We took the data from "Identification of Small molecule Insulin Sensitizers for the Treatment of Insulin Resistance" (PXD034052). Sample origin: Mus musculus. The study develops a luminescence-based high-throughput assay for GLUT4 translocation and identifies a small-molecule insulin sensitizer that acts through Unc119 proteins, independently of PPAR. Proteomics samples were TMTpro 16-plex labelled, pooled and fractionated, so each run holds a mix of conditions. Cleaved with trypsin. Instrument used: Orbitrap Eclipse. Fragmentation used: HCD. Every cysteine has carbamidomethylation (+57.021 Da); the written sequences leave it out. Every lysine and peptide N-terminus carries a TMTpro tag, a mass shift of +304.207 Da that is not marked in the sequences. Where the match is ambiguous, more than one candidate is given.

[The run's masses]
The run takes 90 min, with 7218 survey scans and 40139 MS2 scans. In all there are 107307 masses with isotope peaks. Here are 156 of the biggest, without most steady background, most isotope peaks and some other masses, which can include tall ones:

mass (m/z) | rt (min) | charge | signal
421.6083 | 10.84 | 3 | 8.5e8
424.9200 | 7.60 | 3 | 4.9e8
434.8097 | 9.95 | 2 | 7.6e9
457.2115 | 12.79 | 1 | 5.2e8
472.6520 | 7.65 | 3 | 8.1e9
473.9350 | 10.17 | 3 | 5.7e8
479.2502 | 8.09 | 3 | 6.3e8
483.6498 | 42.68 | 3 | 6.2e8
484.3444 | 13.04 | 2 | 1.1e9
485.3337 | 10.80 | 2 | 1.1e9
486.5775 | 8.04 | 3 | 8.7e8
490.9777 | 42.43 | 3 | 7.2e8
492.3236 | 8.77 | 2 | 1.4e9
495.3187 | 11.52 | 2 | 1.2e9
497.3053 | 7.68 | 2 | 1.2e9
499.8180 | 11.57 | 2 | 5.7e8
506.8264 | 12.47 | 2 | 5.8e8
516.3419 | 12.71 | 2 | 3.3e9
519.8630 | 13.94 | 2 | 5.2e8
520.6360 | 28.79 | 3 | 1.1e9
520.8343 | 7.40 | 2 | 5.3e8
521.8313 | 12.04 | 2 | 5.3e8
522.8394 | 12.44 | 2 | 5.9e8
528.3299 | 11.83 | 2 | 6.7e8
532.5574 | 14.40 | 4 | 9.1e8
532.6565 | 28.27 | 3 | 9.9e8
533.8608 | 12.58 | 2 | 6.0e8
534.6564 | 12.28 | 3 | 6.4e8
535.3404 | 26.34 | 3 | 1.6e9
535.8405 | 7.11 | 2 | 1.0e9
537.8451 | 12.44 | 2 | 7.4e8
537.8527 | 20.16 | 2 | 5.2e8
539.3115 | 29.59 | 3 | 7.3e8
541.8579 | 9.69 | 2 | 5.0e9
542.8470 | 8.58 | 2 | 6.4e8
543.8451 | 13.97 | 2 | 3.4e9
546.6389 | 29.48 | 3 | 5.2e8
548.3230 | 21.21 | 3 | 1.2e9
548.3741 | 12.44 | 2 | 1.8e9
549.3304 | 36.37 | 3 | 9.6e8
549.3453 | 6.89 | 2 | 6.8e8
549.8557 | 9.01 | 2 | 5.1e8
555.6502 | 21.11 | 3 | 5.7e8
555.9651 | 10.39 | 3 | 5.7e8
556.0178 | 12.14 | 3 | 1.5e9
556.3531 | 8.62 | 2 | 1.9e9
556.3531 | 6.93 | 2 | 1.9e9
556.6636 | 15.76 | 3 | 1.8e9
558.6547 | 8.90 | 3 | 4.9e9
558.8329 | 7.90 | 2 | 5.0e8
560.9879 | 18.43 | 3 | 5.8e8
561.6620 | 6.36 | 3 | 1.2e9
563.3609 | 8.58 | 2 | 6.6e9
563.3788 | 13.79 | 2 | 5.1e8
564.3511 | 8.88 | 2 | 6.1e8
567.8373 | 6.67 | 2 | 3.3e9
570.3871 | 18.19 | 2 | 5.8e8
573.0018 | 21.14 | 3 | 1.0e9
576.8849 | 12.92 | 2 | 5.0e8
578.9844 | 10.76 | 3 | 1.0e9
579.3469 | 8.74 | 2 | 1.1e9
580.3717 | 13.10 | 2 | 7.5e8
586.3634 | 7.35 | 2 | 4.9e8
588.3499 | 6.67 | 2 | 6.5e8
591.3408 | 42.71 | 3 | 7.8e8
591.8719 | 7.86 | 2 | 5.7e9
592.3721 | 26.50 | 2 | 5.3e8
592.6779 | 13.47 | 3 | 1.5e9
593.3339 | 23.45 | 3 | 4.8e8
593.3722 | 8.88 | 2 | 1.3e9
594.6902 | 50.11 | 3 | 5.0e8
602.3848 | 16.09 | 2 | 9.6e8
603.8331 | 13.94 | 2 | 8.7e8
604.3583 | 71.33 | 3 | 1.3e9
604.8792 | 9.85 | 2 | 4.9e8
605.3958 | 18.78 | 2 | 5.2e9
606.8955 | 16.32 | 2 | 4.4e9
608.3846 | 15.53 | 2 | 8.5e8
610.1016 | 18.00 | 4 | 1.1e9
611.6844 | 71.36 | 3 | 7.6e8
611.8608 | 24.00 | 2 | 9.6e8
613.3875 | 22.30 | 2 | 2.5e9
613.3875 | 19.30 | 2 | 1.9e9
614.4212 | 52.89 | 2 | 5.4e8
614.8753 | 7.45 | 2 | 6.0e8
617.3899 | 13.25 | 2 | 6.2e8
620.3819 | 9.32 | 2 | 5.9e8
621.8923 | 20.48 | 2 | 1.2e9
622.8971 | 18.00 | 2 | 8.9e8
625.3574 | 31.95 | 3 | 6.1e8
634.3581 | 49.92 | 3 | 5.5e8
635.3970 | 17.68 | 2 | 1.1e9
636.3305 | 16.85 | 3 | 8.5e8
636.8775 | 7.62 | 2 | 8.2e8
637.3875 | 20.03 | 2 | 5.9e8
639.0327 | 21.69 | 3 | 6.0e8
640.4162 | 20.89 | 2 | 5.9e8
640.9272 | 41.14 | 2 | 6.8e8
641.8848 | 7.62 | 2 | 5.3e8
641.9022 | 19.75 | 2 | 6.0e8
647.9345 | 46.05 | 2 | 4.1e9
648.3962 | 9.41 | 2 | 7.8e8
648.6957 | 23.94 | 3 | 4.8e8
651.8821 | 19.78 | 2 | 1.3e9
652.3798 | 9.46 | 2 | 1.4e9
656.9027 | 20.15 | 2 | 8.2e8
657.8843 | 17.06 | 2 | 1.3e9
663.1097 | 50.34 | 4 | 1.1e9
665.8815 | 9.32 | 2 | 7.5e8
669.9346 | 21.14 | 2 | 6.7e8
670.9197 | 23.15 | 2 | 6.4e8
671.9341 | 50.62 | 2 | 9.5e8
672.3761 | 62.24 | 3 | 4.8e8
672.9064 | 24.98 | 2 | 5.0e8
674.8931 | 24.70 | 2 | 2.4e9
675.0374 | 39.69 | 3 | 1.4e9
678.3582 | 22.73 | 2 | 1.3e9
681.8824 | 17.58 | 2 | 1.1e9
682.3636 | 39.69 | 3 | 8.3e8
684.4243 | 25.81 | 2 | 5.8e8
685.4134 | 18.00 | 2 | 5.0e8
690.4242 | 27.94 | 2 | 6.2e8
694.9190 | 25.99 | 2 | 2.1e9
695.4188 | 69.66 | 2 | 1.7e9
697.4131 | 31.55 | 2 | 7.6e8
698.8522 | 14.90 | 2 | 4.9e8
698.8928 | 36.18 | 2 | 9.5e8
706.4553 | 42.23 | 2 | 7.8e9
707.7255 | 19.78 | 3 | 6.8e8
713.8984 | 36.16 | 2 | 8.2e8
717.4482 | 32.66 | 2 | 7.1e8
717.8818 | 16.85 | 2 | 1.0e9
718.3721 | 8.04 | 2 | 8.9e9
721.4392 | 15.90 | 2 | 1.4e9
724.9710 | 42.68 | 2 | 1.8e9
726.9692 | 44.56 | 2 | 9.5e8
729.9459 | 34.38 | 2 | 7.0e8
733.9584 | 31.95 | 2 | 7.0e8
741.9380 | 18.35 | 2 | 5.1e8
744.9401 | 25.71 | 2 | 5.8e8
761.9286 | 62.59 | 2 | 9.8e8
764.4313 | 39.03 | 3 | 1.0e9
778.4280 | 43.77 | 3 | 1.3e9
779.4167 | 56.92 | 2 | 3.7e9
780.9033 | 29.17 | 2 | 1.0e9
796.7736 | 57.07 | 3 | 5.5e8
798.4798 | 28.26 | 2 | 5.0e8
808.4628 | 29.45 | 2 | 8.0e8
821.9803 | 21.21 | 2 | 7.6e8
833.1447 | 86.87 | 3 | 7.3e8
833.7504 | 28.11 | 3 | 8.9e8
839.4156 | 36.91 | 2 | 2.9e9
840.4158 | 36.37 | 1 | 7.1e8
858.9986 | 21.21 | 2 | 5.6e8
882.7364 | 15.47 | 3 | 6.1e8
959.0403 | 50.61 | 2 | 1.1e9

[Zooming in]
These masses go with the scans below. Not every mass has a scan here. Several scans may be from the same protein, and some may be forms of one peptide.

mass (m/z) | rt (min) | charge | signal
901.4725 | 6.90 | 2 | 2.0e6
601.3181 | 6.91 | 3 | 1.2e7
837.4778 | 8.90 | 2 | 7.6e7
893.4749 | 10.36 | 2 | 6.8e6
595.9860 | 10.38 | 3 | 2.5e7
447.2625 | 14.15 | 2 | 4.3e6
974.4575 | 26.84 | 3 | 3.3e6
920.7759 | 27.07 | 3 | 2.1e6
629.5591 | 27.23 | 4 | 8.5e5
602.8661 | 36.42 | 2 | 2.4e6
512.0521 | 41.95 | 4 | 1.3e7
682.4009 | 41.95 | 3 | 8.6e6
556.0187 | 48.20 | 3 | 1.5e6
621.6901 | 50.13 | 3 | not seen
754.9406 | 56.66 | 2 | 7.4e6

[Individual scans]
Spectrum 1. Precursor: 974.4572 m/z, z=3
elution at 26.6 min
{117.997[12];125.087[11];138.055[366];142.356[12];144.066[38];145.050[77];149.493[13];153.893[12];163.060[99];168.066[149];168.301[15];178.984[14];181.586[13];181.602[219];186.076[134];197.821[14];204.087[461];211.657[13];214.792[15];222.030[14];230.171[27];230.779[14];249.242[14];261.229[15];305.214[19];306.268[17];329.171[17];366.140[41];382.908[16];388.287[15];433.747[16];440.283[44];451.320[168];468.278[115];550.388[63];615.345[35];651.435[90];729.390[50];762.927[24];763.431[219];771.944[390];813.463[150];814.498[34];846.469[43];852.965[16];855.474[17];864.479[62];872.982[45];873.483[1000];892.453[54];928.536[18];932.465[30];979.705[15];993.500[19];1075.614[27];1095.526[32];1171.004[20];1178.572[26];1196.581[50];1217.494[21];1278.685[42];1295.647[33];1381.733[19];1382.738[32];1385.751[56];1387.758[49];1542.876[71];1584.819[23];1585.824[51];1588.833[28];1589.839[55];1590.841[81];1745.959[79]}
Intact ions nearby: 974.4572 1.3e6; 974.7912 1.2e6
Suggested sequence: YFN(HexNAc2Hex6)YTVK
Confidence: 0.90
Annotation:
  138.055 ox HexNAc fragment
  144.066 ox HexNAc fragment
  168.066 ox HexNAc-2H2O
  186.076 ox HexNAc-H2O
  204.087 ox HexNAc
  305.214 cleaved tag
  366.140 ox HexHexNAc
  440.283 a(1)
  451.320 y(1)
  468.278 b(1)
  550.388 y(2)
  615.345 b(2)
  651.435 y(3)
  729.390 b(3)
  771.944 Y0++
  814.498 y(4)
  873.483 Y1++
  892.453 b(4)
  928.536 y(5)
  993.500 b(5)
  1075.614 y(6)
  1542.876 Y0
  1745.959 Y1

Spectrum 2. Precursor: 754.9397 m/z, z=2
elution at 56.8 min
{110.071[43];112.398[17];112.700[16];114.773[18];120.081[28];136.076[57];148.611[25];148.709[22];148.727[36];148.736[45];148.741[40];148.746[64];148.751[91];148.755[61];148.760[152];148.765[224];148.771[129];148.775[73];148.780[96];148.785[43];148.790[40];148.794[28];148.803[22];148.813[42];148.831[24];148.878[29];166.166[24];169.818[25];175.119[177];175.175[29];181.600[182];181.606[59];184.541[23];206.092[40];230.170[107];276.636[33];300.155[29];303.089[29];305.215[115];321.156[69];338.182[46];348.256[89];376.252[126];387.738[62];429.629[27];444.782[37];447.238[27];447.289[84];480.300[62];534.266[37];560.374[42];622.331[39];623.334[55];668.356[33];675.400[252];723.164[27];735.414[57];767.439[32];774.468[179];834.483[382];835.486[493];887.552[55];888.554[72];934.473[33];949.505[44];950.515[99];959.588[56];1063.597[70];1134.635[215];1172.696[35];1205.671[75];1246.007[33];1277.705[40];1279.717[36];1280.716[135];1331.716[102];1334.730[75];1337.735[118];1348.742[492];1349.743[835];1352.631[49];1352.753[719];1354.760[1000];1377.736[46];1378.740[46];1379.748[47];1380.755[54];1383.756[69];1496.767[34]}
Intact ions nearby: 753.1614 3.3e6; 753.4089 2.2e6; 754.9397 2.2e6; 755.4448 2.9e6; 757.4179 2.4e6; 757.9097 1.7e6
Suggested sequence: AALDVLANVYR
Confidence: 0.99
Annotation:
  136.076 Y immonium
  175.119 y(1)
  305.215 cleaved tag
  321.156 y(2)-NH3
  338.182 y(2)
  348.256 a(1)
  376.252 b(1)
  447.289 b(2)
  534.266 y(4)-NH3
  560.374 b(3)
  622.331 y(5)
  675.400 b(4)
  735.414 y(6)
  774.468 b(5)
  834.483 y(7)
  887.552 b(6)
  949.505 y(8)

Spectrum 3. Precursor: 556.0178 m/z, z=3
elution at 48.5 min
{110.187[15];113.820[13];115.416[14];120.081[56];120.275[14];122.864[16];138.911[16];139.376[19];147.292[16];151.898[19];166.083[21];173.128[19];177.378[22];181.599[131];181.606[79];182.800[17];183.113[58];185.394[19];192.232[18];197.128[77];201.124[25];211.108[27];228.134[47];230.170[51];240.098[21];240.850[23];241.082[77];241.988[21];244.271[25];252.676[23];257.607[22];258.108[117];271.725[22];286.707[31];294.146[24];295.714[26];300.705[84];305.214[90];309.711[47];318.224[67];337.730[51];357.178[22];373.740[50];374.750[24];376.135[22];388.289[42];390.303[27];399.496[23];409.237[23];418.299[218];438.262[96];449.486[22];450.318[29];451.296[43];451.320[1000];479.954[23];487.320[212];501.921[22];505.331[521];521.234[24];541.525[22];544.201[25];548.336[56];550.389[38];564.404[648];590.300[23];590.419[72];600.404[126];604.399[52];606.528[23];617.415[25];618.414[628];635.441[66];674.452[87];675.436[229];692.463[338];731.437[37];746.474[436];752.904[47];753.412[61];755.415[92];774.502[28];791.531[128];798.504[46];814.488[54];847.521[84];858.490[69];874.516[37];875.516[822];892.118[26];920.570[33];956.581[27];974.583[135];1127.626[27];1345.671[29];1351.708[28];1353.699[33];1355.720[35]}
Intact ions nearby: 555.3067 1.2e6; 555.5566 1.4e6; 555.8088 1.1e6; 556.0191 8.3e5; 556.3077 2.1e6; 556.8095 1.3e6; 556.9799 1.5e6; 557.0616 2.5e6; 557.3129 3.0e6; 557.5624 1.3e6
Suggested sequence: LSLQEVQLK
Confidence: 0.99
Annotation:
  173.128 internal SL-CO
  183.113 internal SL-H2O
  201.124 internal SL
  228.134 internal VQ
  240.098 internal QE-H2O
  258.108 internal QE
  305.214 cleaved tag
  357.178 internal QEV
  390.303 a(1)
  418.299 b(1)
  451.320 y(1)
  487.320 b(2)-H2O
  505.331 b(2)
  564.404 y(2)
  590.419 a(3)
  600.404 b(3)-H2O
  618.414 b(3)
  674.452 y(3)-H2O
  675.436 y(3)-NH3
  692.463 y(3)
  746.474 b(4)
  774.502 y(4)-NH3
  791.531 y(4)
  847.521 a(5)
  858.490 b(5)-NH3
  875.516 b(5)
  920.570 y(5)
  956.581 b(6)-H2O
  974.583 b(6)

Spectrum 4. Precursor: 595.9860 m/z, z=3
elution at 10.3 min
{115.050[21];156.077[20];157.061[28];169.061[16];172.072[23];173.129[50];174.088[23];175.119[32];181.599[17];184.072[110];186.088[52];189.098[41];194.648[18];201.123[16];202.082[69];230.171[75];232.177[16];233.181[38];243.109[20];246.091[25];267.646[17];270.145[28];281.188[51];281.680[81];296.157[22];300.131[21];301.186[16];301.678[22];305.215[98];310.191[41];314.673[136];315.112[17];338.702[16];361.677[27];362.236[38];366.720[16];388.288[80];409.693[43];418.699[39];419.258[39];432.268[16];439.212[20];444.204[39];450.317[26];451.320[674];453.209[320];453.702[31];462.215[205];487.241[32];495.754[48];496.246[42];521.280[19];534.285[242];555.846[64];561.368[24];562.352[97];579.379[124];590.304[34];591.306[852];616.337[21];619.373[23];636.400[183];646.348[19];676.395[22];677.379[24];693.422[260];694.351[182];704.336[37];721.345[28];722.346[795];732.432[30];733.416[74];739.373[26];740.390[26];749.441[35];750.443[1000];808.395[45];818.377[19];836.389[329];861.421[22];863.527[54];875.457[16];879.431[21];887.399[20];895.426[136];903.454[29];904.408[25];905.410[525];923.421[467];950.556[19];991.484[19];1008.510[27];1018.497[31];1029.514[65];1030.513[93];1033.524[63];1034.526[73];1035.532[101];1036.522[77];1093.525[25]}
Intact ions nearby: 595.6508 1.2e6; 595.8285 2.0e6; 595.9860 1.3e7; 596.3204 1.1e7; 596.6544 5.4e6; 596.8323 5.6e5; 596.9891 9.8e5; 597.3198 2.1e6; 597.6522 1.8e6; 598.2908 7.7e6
Suggested sequence: GGDGMNSIGGGQK
Confidence: 0.99
Annotation:
  115.050 internal GG
  172.072 internal GGG
  173.129 internal SI-CO
  174.088 internal NS-CO
  184.072 internal NS-H2O
  186.088 internal GQ
  201.123 internal SI
  202.082 internal NS
  243.109 internal GGQ
  246.091 internal MN
  281.680 y(2)-NH3++
  300.131 internal GGGQ
  305.215 cleaved tag
  310.191 y(3)-NH3++
  338.702 y(4)-NH3++
  362.236 b(1)
  419.258 b(2)
  432.268 y(6)++
  451.320 y(1)
  534.285 b(3)
  561.368 y(2)-H2O
  562.352 y(2)-NH3
  579.379 y(2)
  590.304 precursor-NH3+++
  591.306 b(4)
  619.373 y(3)-NH3
  636.400 y(3)
  676.395 y(4)-NH3
  693.422 y(4)
  694.351 a(5)
  704.336 b(5)-H2O
  722.346 b(5)
  733.416 y(5)-NH3
  750.443 y(5)
  808.395 a(6)
  818.377 b(6)-H2O
  836.389 b(6)
  863.527 y(6)
  895.426 a(7)
  905.410 b(7)-H2O
  923.421 b(7)
  950.556 y(7)
  1018.497 b(8)-H2O
  1093.525 b(9)

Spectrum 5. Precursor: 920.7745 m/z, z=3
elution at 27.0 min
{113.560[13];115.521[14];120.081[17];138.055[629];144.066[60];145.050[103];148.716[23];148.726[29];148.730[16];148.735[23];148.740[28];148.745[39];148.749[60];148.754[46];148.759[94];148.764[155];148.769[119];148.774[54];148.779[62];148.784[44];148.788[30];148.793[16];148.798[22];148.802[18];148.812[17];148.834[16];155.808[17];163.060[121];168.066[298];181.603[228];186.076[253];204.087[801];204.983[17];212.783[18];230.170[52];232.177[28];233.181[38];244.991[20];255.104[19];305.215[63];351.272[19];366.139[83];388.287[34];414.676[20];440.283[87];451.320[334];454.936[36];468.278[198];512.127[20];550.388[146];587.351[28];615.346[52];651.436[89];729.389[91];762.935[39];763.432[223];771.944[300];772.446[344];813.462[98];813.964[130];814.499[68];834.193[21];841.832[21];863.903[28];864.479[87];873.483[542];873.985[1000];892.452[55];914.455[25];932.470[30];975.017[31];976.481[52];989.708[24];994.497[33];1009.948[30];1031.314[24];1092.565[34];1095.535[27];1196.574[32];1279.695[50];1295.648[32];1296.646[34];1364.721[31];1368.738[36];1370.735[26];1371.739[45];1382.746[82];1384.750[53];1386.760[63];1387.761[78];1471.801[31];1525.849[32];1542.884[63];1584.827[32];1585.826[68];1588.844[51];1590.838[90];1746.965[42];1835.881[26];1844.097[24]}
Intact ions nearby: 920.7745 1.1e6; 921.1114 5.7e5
Suggested sequence: YFN(HexNAc2Hex5)YTVK isolated at M+1
Confidence: 0.90
Annotation:
  120.081 F immonium
  138.055 ox HexNAc fragment
  144.066 ox HexNAc fragment
  168.066 ox HexNAc-2H2O
  186.076 ox HexNAc-H2O
  204.087 ox HexNAc
  305.215 cleaved tag
  366.139 ox HexHexNAc
  440.283 a(1)
  451.320 y(1)
  468.278 b(1)
  550.388 y(2)
  587.351 a(2)
  615.346 b(2)
  651.436 y(3)
  729.389 b(3)
  771.944 Y0++
  772.446 Y0++ iso1
  814.499 y(4)
  873.483 Y1++
  873.985 Y1++ iso1
  892.452 b(4)
  975.017 Y2++
  976.481 b(5)-NH3
  1092.565 b(6)
  1542.884 Y0

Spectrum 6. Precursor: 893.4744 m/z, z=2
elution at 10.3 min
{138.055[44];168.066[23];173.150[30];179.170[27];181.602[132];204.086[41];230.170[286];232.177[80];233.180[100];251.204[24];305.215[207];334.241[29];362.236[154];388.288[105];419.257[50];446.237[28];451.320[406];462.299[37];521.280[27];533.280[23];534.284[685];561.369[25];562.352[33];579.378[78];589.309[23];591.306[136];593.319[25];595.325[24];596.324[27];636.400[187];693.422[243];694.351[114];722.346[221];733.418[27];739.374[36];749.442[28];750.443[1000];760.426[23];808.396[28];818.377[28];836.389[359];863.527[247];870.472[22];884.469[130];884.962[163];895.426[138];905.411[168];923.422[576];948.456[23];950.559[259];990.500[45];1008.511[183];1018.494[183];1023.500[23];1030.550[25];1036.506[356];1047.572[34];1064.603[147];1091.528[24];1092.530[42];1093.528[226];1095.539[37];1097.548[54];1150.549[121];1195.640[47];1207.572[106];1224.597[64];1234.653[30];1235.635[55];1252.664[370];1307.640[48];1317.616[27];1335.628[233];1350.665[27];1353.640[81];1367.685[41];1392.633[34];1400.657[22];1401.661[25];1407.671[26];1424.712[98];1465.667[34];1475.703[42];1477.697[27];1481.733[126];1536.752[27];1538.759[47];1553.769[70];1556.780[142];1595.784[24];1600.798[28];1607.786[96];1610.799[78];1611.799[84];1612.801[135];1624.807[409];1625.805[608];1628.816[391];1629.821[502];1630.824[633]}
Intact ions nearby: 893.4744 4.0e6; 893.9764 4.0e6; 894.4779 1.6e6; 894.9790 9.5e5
The same neutral mass as scan 4, in a different charge state and at about the same time. The peaks in common include scan 4's b(9), y(1), y(2), y(3), y(4), y(5), y(6) and y(7).
Suggested sequence: GGDGMNSIGGGQK
Confidence: 0.99
Annotation:
  305.215 cleaved tag
  334.241 a(1)
  362.236 b(1)
  419.257 b(2)
  451.320 y(1)
  534.284 b(3)
  561.369 y(2)-H2O
  562.352 y(2)-NH3
  579.378 y(2)
  591.306 b(4)
  636.400 y(3)
  693.422 y(4)
  694.351 a(5)
  722.346 b(5)
  733.418 y(5)-NH3
  750.443 y(5)
  808.396 a(6)
  818.377 b(6)-H2O
  836.389 b(6)
  863.527 y(6)
  884.469 precursor-H2O++
  884.962 precursor-NH3++
  895.426 a(7)
  905.411 b(7)-H2O
  923.422 b(7)
  950.559 y(7)
  1008.511 a(8)
  1018.494 b(8)-H2O
  1036.506 b(8)
  1047.572 y(8)-NH3
  1064.603 y(8)
  1093.528 b(9)
  1150.549 b(10)
  1195.640 y(9)
  1207.572 b(11)
  1234.653 y(10)-H2O
  1235.635 y(10)-NH3
  1252.664 y(10)
  1307.640 a(12)
  1317.616 b(12)-H2O
  1335.628 b(12)
  1350.665 y(11)-NH3
  1367.685 y(11)
  1424.712 y(12)

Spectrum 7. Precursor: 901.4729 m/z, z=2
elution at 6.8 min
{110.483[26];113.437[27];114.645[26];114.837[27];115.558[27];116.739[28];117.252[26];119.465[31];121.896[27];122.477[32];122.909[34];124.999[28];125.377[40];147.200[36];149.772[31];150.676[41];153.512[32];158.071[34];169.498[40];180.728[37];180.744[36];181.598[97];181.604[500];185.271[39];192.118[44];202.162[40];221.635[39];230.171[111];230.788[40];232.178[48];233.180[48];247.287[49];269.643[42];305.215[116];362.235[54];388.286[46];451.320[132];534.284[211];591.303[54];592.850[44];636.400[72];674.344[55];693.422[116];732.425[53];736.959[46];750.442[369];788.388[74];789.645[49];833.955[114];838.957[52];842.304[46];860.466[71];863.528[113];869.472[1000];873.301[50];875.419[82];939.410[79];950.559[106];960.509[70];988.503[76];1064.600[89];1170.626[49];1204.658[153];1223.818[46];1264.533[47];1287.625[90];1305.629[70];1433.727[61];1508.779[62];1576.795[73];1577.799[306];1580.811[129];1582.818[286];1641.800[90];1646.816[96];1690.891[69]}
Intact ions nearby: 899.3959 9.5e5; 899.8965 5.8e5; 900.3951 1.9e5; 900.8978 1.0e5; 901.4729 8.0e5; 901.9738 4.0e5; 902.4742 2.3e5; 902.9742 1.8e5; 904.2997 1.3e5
Against scan 4, the neutral mass is about 16.00 Da heavier. The peaks in common include that scan's b(3), b(4), y(1), y(3), y(4), y(5), y(6) and y(7). Moved by the same mass: that scan's b(7) to 939.410.
Suggested sequence: GGDGM(ox)NSIGGGQK
Confidence: 0.99
Annotation:
  305.215 cleaved tag
  362.235 b(1)
  451.320 y(1)
  534.284 b(3)
  591.303 b(4)
  636.400 y(3)
  674.344 b(5)-CH4SO
  693.422 y(4)
  750.442 y(5)
  788.388 b(6)-CH4SO
  863.528 y(6)
  869.472 precursor-CH4SO++
  875.419 b(7)-CH4SO
  939.410 b(7)
  950.559 y(7)
  988.503 b(8)-CH4SO
  1064.600 y(8)
  1204.658 y(10)-CH4SO
  1287.625 b(12)-CH4SO

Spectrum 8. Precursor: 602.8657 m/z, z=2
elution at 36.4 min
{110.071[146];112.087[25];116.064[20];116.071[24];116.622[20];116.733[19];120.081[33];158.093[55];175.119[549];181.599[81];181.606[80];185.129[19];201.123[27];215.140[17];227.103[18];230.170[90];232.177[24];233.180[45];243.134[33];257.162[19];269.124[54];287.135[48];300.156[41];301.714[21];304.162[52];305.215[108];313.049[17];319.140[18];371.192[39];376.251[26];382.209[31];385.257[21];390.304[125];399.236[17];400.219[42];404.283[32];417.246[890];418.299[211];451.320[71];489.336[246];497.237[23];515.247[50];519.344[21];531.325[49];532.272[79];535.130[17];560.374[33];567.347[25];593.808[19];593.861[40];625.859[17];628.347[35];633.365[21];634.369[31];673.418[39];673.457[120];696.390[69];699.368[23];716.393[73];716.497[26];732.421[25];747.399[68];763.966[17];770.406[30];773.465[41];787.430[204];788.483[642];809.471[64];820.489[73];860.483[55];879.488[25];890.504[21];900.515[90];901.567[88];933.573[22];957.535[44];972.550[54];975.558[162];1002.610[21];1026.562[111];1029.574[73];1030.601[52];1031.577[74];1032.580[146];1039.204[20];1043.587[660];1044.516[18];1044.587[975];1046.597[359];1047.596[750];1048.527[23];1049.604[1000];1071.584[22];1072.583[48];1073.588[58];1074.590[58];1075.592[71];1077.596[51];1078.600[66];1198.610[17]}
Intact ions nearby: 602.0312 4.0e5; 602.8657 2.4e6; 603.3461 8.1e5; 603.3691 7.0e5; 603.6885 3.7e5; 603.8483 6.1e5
Suggested sequence: LALADLER
Confidence: 0.95
Annotation:
  112.087 R-NH3 immonium
  158.093 y(1)-NH3
  175.119 y(1)
  287.135 y(2)-NH3
  300.156 internal LAD
  304.162 y(2)
  305.215 cleaved tag
  371.192 internal ALAD
  390.304 a(1)
  399.236 y(3)-H2O
  400.219 y(3)-NH3
  417.246 y(3)
  418.299 b(1)
  489.336 b(2)
  515.247 y(4)-NH3
  532.272 y(4)
  593.861 precursor-H2O++
  673.457 b(4)
  699.368 y(6)-NH3
  716.393 y(6)
  770.406 y(7)-NH3
  787.430 y(7)
  788.483 b(5)
  901.567 b(6)
  1002.610 a(7)
  1030.601 b(7)

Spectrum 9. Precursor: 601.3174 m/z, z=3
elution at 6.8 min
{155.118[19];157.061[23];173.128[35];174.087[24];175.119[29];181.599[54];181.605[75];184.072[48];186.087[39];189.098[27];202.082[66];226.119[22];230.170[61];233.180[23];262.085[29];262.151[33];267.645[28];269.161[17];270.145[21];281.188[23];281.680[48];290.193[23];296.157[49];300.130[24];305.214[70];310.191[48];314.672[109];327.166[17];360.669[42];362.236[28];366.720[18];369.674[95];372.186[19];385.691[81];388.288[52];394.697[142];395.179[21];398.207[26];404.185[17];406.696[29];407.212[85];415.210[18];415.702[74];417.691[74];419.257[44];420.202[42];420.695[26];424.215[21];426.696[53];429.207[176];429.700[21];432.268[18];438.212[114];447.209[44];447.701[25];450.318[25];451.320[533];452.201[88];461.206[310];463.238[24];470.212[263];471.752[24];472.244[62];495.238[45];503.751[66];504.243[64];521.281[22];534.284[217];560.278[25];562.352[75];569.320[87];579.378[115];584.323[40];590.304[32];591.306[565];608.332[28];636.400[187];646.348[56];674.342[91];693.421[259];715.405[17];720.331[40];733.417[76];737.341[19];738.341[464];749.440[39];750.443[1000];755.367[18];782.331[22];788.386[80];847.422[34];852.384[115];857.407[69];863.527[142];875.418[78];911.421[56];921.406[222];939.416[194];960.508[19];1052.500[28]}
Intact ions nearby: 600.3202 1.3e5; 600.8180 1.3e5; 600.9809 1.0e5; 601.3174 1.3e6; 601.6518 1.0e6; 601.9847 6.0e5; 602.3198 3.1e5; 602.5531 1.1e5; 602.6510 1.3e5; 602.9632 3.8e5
Same neutral mass as scan 7, in a different charge state and at about the same time. Recurring here: that scan's b(3), b(4), b(7), y(1), y(3), y(4), y(5) and y(6).
Suggested sequence: GGDGM(ox)NSIGGGQK
Confidence: 0.99
Annotation:
  174.087 internal NS-CO
  184.072 internal NS-H2O
  186.087 internal GQ
  202.082 internal NS
  262.085 internal M(ox)N
  281.680 y(2)-NH3++
  290.193 y(2)++
  300.130 internal GGGQ
  305.214 cleaved tag
  310.191 y(3)-NH3++
  362.236 b(1)
  372.186 internal NSIG
  419.257 b(2)
  432.268 y(6)++
  451.320 y(1)
  534.284 b(3)
  562.352 y(2)-NH3
  579.378 y(2)
  591.306 b(4)
  636.400 y(3)
  674.342 b(5)-CH4SO
  693.421 y(4)
  720.331 b(5)-H2O
  733.417 y(5)-NH3
  738.341 b(5)
  750.443 y(5)
  788.386 b(6)-CH4SO
  852.384 b(6)
  863.527 y(6)
  875.418 b(7)-CH4SO
  911.421 a(7)
  921.406 b(7)-H2O
  939.416 b(7)
  1052.500 b(8)

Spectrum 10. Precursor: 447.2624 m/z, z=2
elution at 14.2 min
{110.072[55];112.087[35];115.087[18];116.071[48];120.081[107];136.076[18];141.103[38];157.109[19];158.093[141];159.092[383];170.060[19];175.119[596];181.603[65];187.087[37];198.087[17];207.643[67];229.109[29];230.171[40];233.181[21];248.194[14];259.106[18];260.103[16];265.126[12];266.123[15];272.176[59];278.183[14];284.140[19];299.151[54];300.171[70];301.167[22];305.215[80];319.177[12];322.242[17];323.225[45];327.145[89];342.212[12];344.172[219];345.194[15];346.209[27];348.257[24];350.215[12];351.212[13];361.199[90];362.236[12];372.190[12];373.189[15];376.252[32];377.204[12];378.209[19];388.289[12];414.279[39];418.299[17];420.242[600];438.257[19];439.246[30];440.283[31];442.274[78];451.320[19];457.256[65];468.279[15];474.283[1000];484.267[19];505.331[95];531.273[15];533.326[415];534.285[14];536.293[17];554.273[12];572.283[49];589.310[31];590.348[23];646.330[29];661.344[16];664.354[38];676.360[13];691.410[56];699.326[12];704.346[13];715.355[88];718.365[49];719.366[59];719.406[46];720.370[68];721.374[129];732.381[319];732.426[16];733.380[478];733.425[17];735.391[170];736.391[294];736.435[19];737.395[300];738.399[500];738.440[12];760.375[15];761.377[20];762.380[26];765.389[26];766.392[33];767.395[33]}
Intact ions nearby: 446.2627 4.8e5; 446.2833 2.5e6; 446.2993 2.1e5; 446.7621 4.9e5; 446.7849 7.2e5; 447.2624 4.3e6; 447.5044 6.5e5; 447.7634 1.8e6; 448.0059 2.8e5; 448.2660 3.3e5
Suggested sequence: not identified

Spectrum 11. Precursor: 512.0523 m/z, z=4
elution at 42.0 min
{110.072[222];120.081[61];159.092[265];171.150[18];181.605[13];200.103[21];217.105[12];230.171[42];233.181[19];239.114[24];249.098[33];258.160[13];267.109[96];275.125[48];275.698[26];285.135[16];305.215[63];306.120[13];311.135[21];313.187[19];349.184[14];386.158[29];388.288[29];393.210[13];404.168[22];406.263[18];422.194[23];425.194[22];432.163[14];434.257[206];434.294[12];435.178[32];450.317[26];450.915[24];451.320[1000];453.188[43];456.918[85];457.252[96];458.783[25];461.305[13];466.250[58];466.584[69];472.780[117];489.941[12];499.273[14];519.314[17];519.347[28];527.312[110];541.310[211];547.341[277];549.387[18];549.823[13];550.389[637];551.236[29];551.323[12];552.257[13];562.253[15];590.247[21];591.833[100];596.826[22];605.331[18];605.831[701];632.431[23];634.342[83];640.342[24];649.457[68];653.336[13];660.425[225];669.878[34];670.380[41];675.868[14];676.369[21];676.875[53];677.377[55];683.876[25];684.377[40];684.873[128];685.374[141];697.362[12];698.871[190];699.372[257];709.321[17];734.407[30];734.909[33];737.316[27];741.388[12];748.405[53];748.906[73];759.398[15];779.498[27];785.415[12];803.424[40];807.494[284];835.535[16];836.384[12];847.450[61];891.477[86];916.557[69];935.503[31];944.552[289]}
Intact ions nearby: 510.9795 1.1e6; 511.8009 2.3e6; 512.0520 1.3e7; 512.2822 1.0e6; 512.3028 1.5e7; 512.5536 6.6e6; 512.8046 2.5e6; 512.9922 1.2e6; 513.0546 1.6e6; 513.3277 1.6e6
Suggested sequence: ELLFHHEWVVK
Confidence: 0.99
Annotation:
  110.072 H immonium
  120.081 F immonium
  159.092 W immonium
  239.114 internal HE-CO
  249.098 internal HE-H2O
  267.109 internal HE
  275.125 internal HH
  275.698 y(2)++
  285.135 internal FH
  305.215 cleaved tag
  386.158 internal HHE-H2O
  404.168 internal HHE
  406.263 a(1)
  422.194 internal FHH
  434.257 b(1)
  434.294 y(1)-NH3
  435.178 internal HEW-H2O
  451.320 y(1)
  453.188 internal HEW
  466.250 b(8)+++
  466.584 b(8)+++ iso1
  472.780 b(5)++
  499.273 b(9)+++
  519.347 a(2)
  541.310 b(6)++
  547.341 b(2)
  550.389 y(2)
  551.236 internal FHHE
  551.323 y(6)++
  552.257 internal HEWV
  590.247 internal HHEW
  596.826 b(7)-H2O++
  605.831 b(7)++
  632.431 a(3)
  649.457 y(3)
  660.425 b(3)
  684.377 y(8)-H2O++
  684.873 y(8)-NH3++
  685.374 y(8)-NH3++ iso1
  698.871 b(8)++
  699.372 b(8)++ iso1
  748.405 b(9)++
  748.906 b(9)++ iso1
  779.498 a(4)
  807.494 b(4)
  835.535 y(4)
  916.557 a(5)
  944.552 b(5)

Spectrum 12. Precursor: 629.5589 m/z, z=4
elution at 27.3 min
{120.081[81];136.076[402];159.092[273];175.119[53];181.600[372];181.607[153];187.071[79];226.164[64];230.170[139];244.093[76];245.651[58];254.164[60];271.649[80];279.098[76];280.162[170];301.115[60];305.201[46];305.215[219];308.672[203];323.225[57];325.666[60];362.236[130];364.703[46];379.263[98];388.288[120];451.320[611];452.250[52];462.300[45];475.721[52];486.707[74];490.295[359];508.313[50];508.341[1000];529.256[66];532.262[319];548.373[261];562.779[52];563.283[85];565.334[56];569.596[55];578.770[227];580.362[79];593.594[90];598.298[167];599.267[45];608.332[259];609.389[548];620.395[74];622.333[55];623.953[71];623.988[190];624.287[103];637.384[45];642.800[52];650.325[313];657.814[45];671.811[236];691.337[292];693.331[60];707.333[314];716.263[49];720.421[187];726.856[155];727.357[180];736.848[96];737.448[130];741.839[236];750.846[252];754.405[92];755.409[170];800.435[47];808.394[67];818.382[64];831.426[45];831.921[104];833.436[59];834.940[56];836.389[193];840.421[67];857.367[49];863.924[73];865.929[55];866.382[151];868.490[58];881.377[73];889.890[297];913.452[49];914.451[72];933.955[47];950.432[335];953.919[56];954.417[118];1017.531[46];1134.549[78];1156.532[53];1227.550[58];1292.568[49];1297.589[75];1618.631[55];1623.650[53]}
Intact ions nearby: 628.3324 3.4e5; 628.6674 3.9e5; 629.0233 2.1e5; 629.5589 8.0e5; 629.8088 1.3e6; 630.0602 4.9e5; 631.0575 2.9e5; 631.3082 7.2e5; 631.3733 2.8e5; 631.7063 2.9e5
Suggested sequence: GQCGENLAWASYDQTGK plus a sodium ion in place of a proton (+21.982 Da), site not determined
Confidence: 0.90
Annotation:
  136.076 Y immonium
  159.092 W immonium
  187.071 internal GE
  226.164 y(1)++
  244.093 internal EN
  301.115 internal GEN
  305.201 y(3)++
  305.215 cleaved tag
  362.236 b(1)
  451.320 y(1)
  462.300 a(2)
  490.295 b(2)
  508.341 y(2)
  562.779 y(7)++
  598.298 y(8)++
  609.389 y(3)
  622.333 a(3)
  650.325 b(3)
  691.337 y(9)++
  720.421 y(4)-NH3
  726.856 y(10)++
  727.357 y(10)++ iso1
  737.448 y(4)
  808.394 a(5)
  818.382 b(5)-H2O
  836.389 b(5)
  840.421 y(12)++
  950.432 b(6)
  1134.549 b(8)

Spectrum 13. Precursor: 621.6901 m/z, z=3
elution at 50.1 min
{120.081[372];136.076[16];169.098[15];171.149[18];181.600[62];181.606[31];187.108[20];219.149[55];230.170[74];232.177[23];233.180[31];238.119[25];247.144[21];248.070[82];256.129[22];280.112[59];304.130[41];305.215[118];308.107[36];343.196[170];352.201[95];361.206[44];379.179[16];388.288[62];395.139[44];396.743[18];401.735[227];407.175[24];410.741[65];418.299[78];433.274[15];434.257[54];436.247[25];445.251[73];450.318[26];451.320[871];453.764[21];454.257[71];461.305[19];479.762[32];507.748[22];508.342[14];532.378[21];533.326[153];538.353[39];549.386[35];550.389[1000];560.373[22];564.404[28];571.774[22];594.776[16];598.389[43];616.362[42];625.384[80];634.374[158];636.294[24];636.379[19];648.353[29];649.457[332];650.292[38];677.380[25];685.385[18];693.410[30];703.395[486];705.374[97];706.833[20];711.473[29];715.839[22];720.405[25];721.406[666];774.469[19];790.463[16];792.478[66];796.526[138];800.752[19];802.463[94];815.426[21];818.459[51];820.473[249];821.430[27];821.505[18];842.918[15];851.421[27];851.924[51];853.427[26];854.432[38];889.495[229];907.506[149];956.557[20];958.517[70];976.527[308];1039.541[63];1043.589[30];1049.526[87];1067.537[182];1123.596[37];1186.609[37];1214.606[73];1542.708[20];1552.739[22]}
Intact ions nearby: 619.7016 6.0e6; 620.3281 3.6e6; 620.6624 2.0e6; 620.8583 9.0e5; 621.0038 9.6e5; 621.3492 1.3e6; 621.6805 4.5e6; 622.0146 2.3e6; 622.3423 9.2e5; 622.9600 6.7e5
Suggested sequence: LDTSVSCFVVK
Confidence: 0.99
Annotation:
  120.081 F immonium
  169.098 internal SV-H2O
  187.108 internal SV
  219.149 internal FV-CO
  247.144 internal FV
  248.070 internal SC
  280.112 internal CF-CO
  305.215 cleaved tag
  308.107 internal CF
  395.139 internal SCF
  407.175 internal CFV
  418.299 b(1)
  451.320 y(1)
  532.378 y(2)-H2O
  533.326 b(2)
  550.389 y(2)
  616.362 b(3)-H2O
  634.374 b(3)
  649.457 y(3)
  693.410 a(4)
  703.395 b(4)-H2O
  721.406 b(4)
  792.478 a(5)
  796.526 y(4)
  802.463 b(5)-H2O
  820.473 b(5)
  889.495 b(6)-H2O
  907.506 b(6)
  956.557 y(5)
  1039.541 a(7)
  1043.589 y(6)
  1049.526 b(7)-H2O
  1067.537 b(7)
  1186.609 a(8)
  1214.606 b(8)

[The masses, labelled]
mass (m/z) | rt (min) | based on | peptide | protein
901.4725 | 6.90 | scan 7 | GGDGM(ox)NSIGGGQK | Plod2
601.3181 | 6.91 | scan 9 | GGDGM(ox)NSIGGGQK | Plod2
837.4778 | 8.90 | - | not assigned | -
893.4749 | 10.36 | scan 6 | GGDGMNSIGGGQK | Plod2
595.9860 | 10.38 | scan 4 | GGDGMNSIGGGQK | Plod2
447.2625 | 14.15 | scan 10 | not assigned | -
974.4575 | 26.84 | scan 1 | YFN(HexNAc2Hex6)YTVK | Plod2
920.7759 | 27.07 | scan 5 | YFN(HexNAc2Hex5)YTVK isolated at M+1 | Plod2
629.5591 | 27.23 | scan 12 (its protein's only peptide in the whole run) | GQCGENLAWASYDQTGK, carrying a sodium ion in place of a proton (+21.982 Da) at an undetermined site | Glipr2 (rests on one peptide)
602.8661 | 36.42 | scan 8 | LALADLER | Cenpf
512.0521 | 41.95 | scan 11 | ELLFHHEWVVK | Tnpo1
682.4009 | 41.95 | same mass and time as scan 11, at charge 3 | ELLFHHEWVVK | Tnpo1
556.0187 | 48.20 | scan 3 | LSLQEVQLK | Cenpf
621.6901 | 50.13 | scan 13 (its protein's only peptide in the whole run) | LDTSVSCFVVK | Uvrag (rests on one peptide)
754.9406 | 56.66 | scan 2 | AALDVLANVYR | Tnpo1

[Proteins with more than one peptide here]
- Scans 1, 4, 5, 6, 7 and 9: 2 peptides of Procollagen-lysine,2-oxoglutarate 5-dioxygenase 2 (Plod2, Q9R0B9). These scans cover residues 61-67 and 77-89 of its 737 residues.
- Scans 2 and 11: 2 peptides of Transportin-1 (Tnpo1, Q8BFY9). These scans cover residues 389-399 and 412-422 of its 898 residues.
- Scans 3 and 8: 2 peptides of LEK1 (Cenpf, Q155P7). These scans cover residues 551-558 and 1811-1819 of its 2997 residues.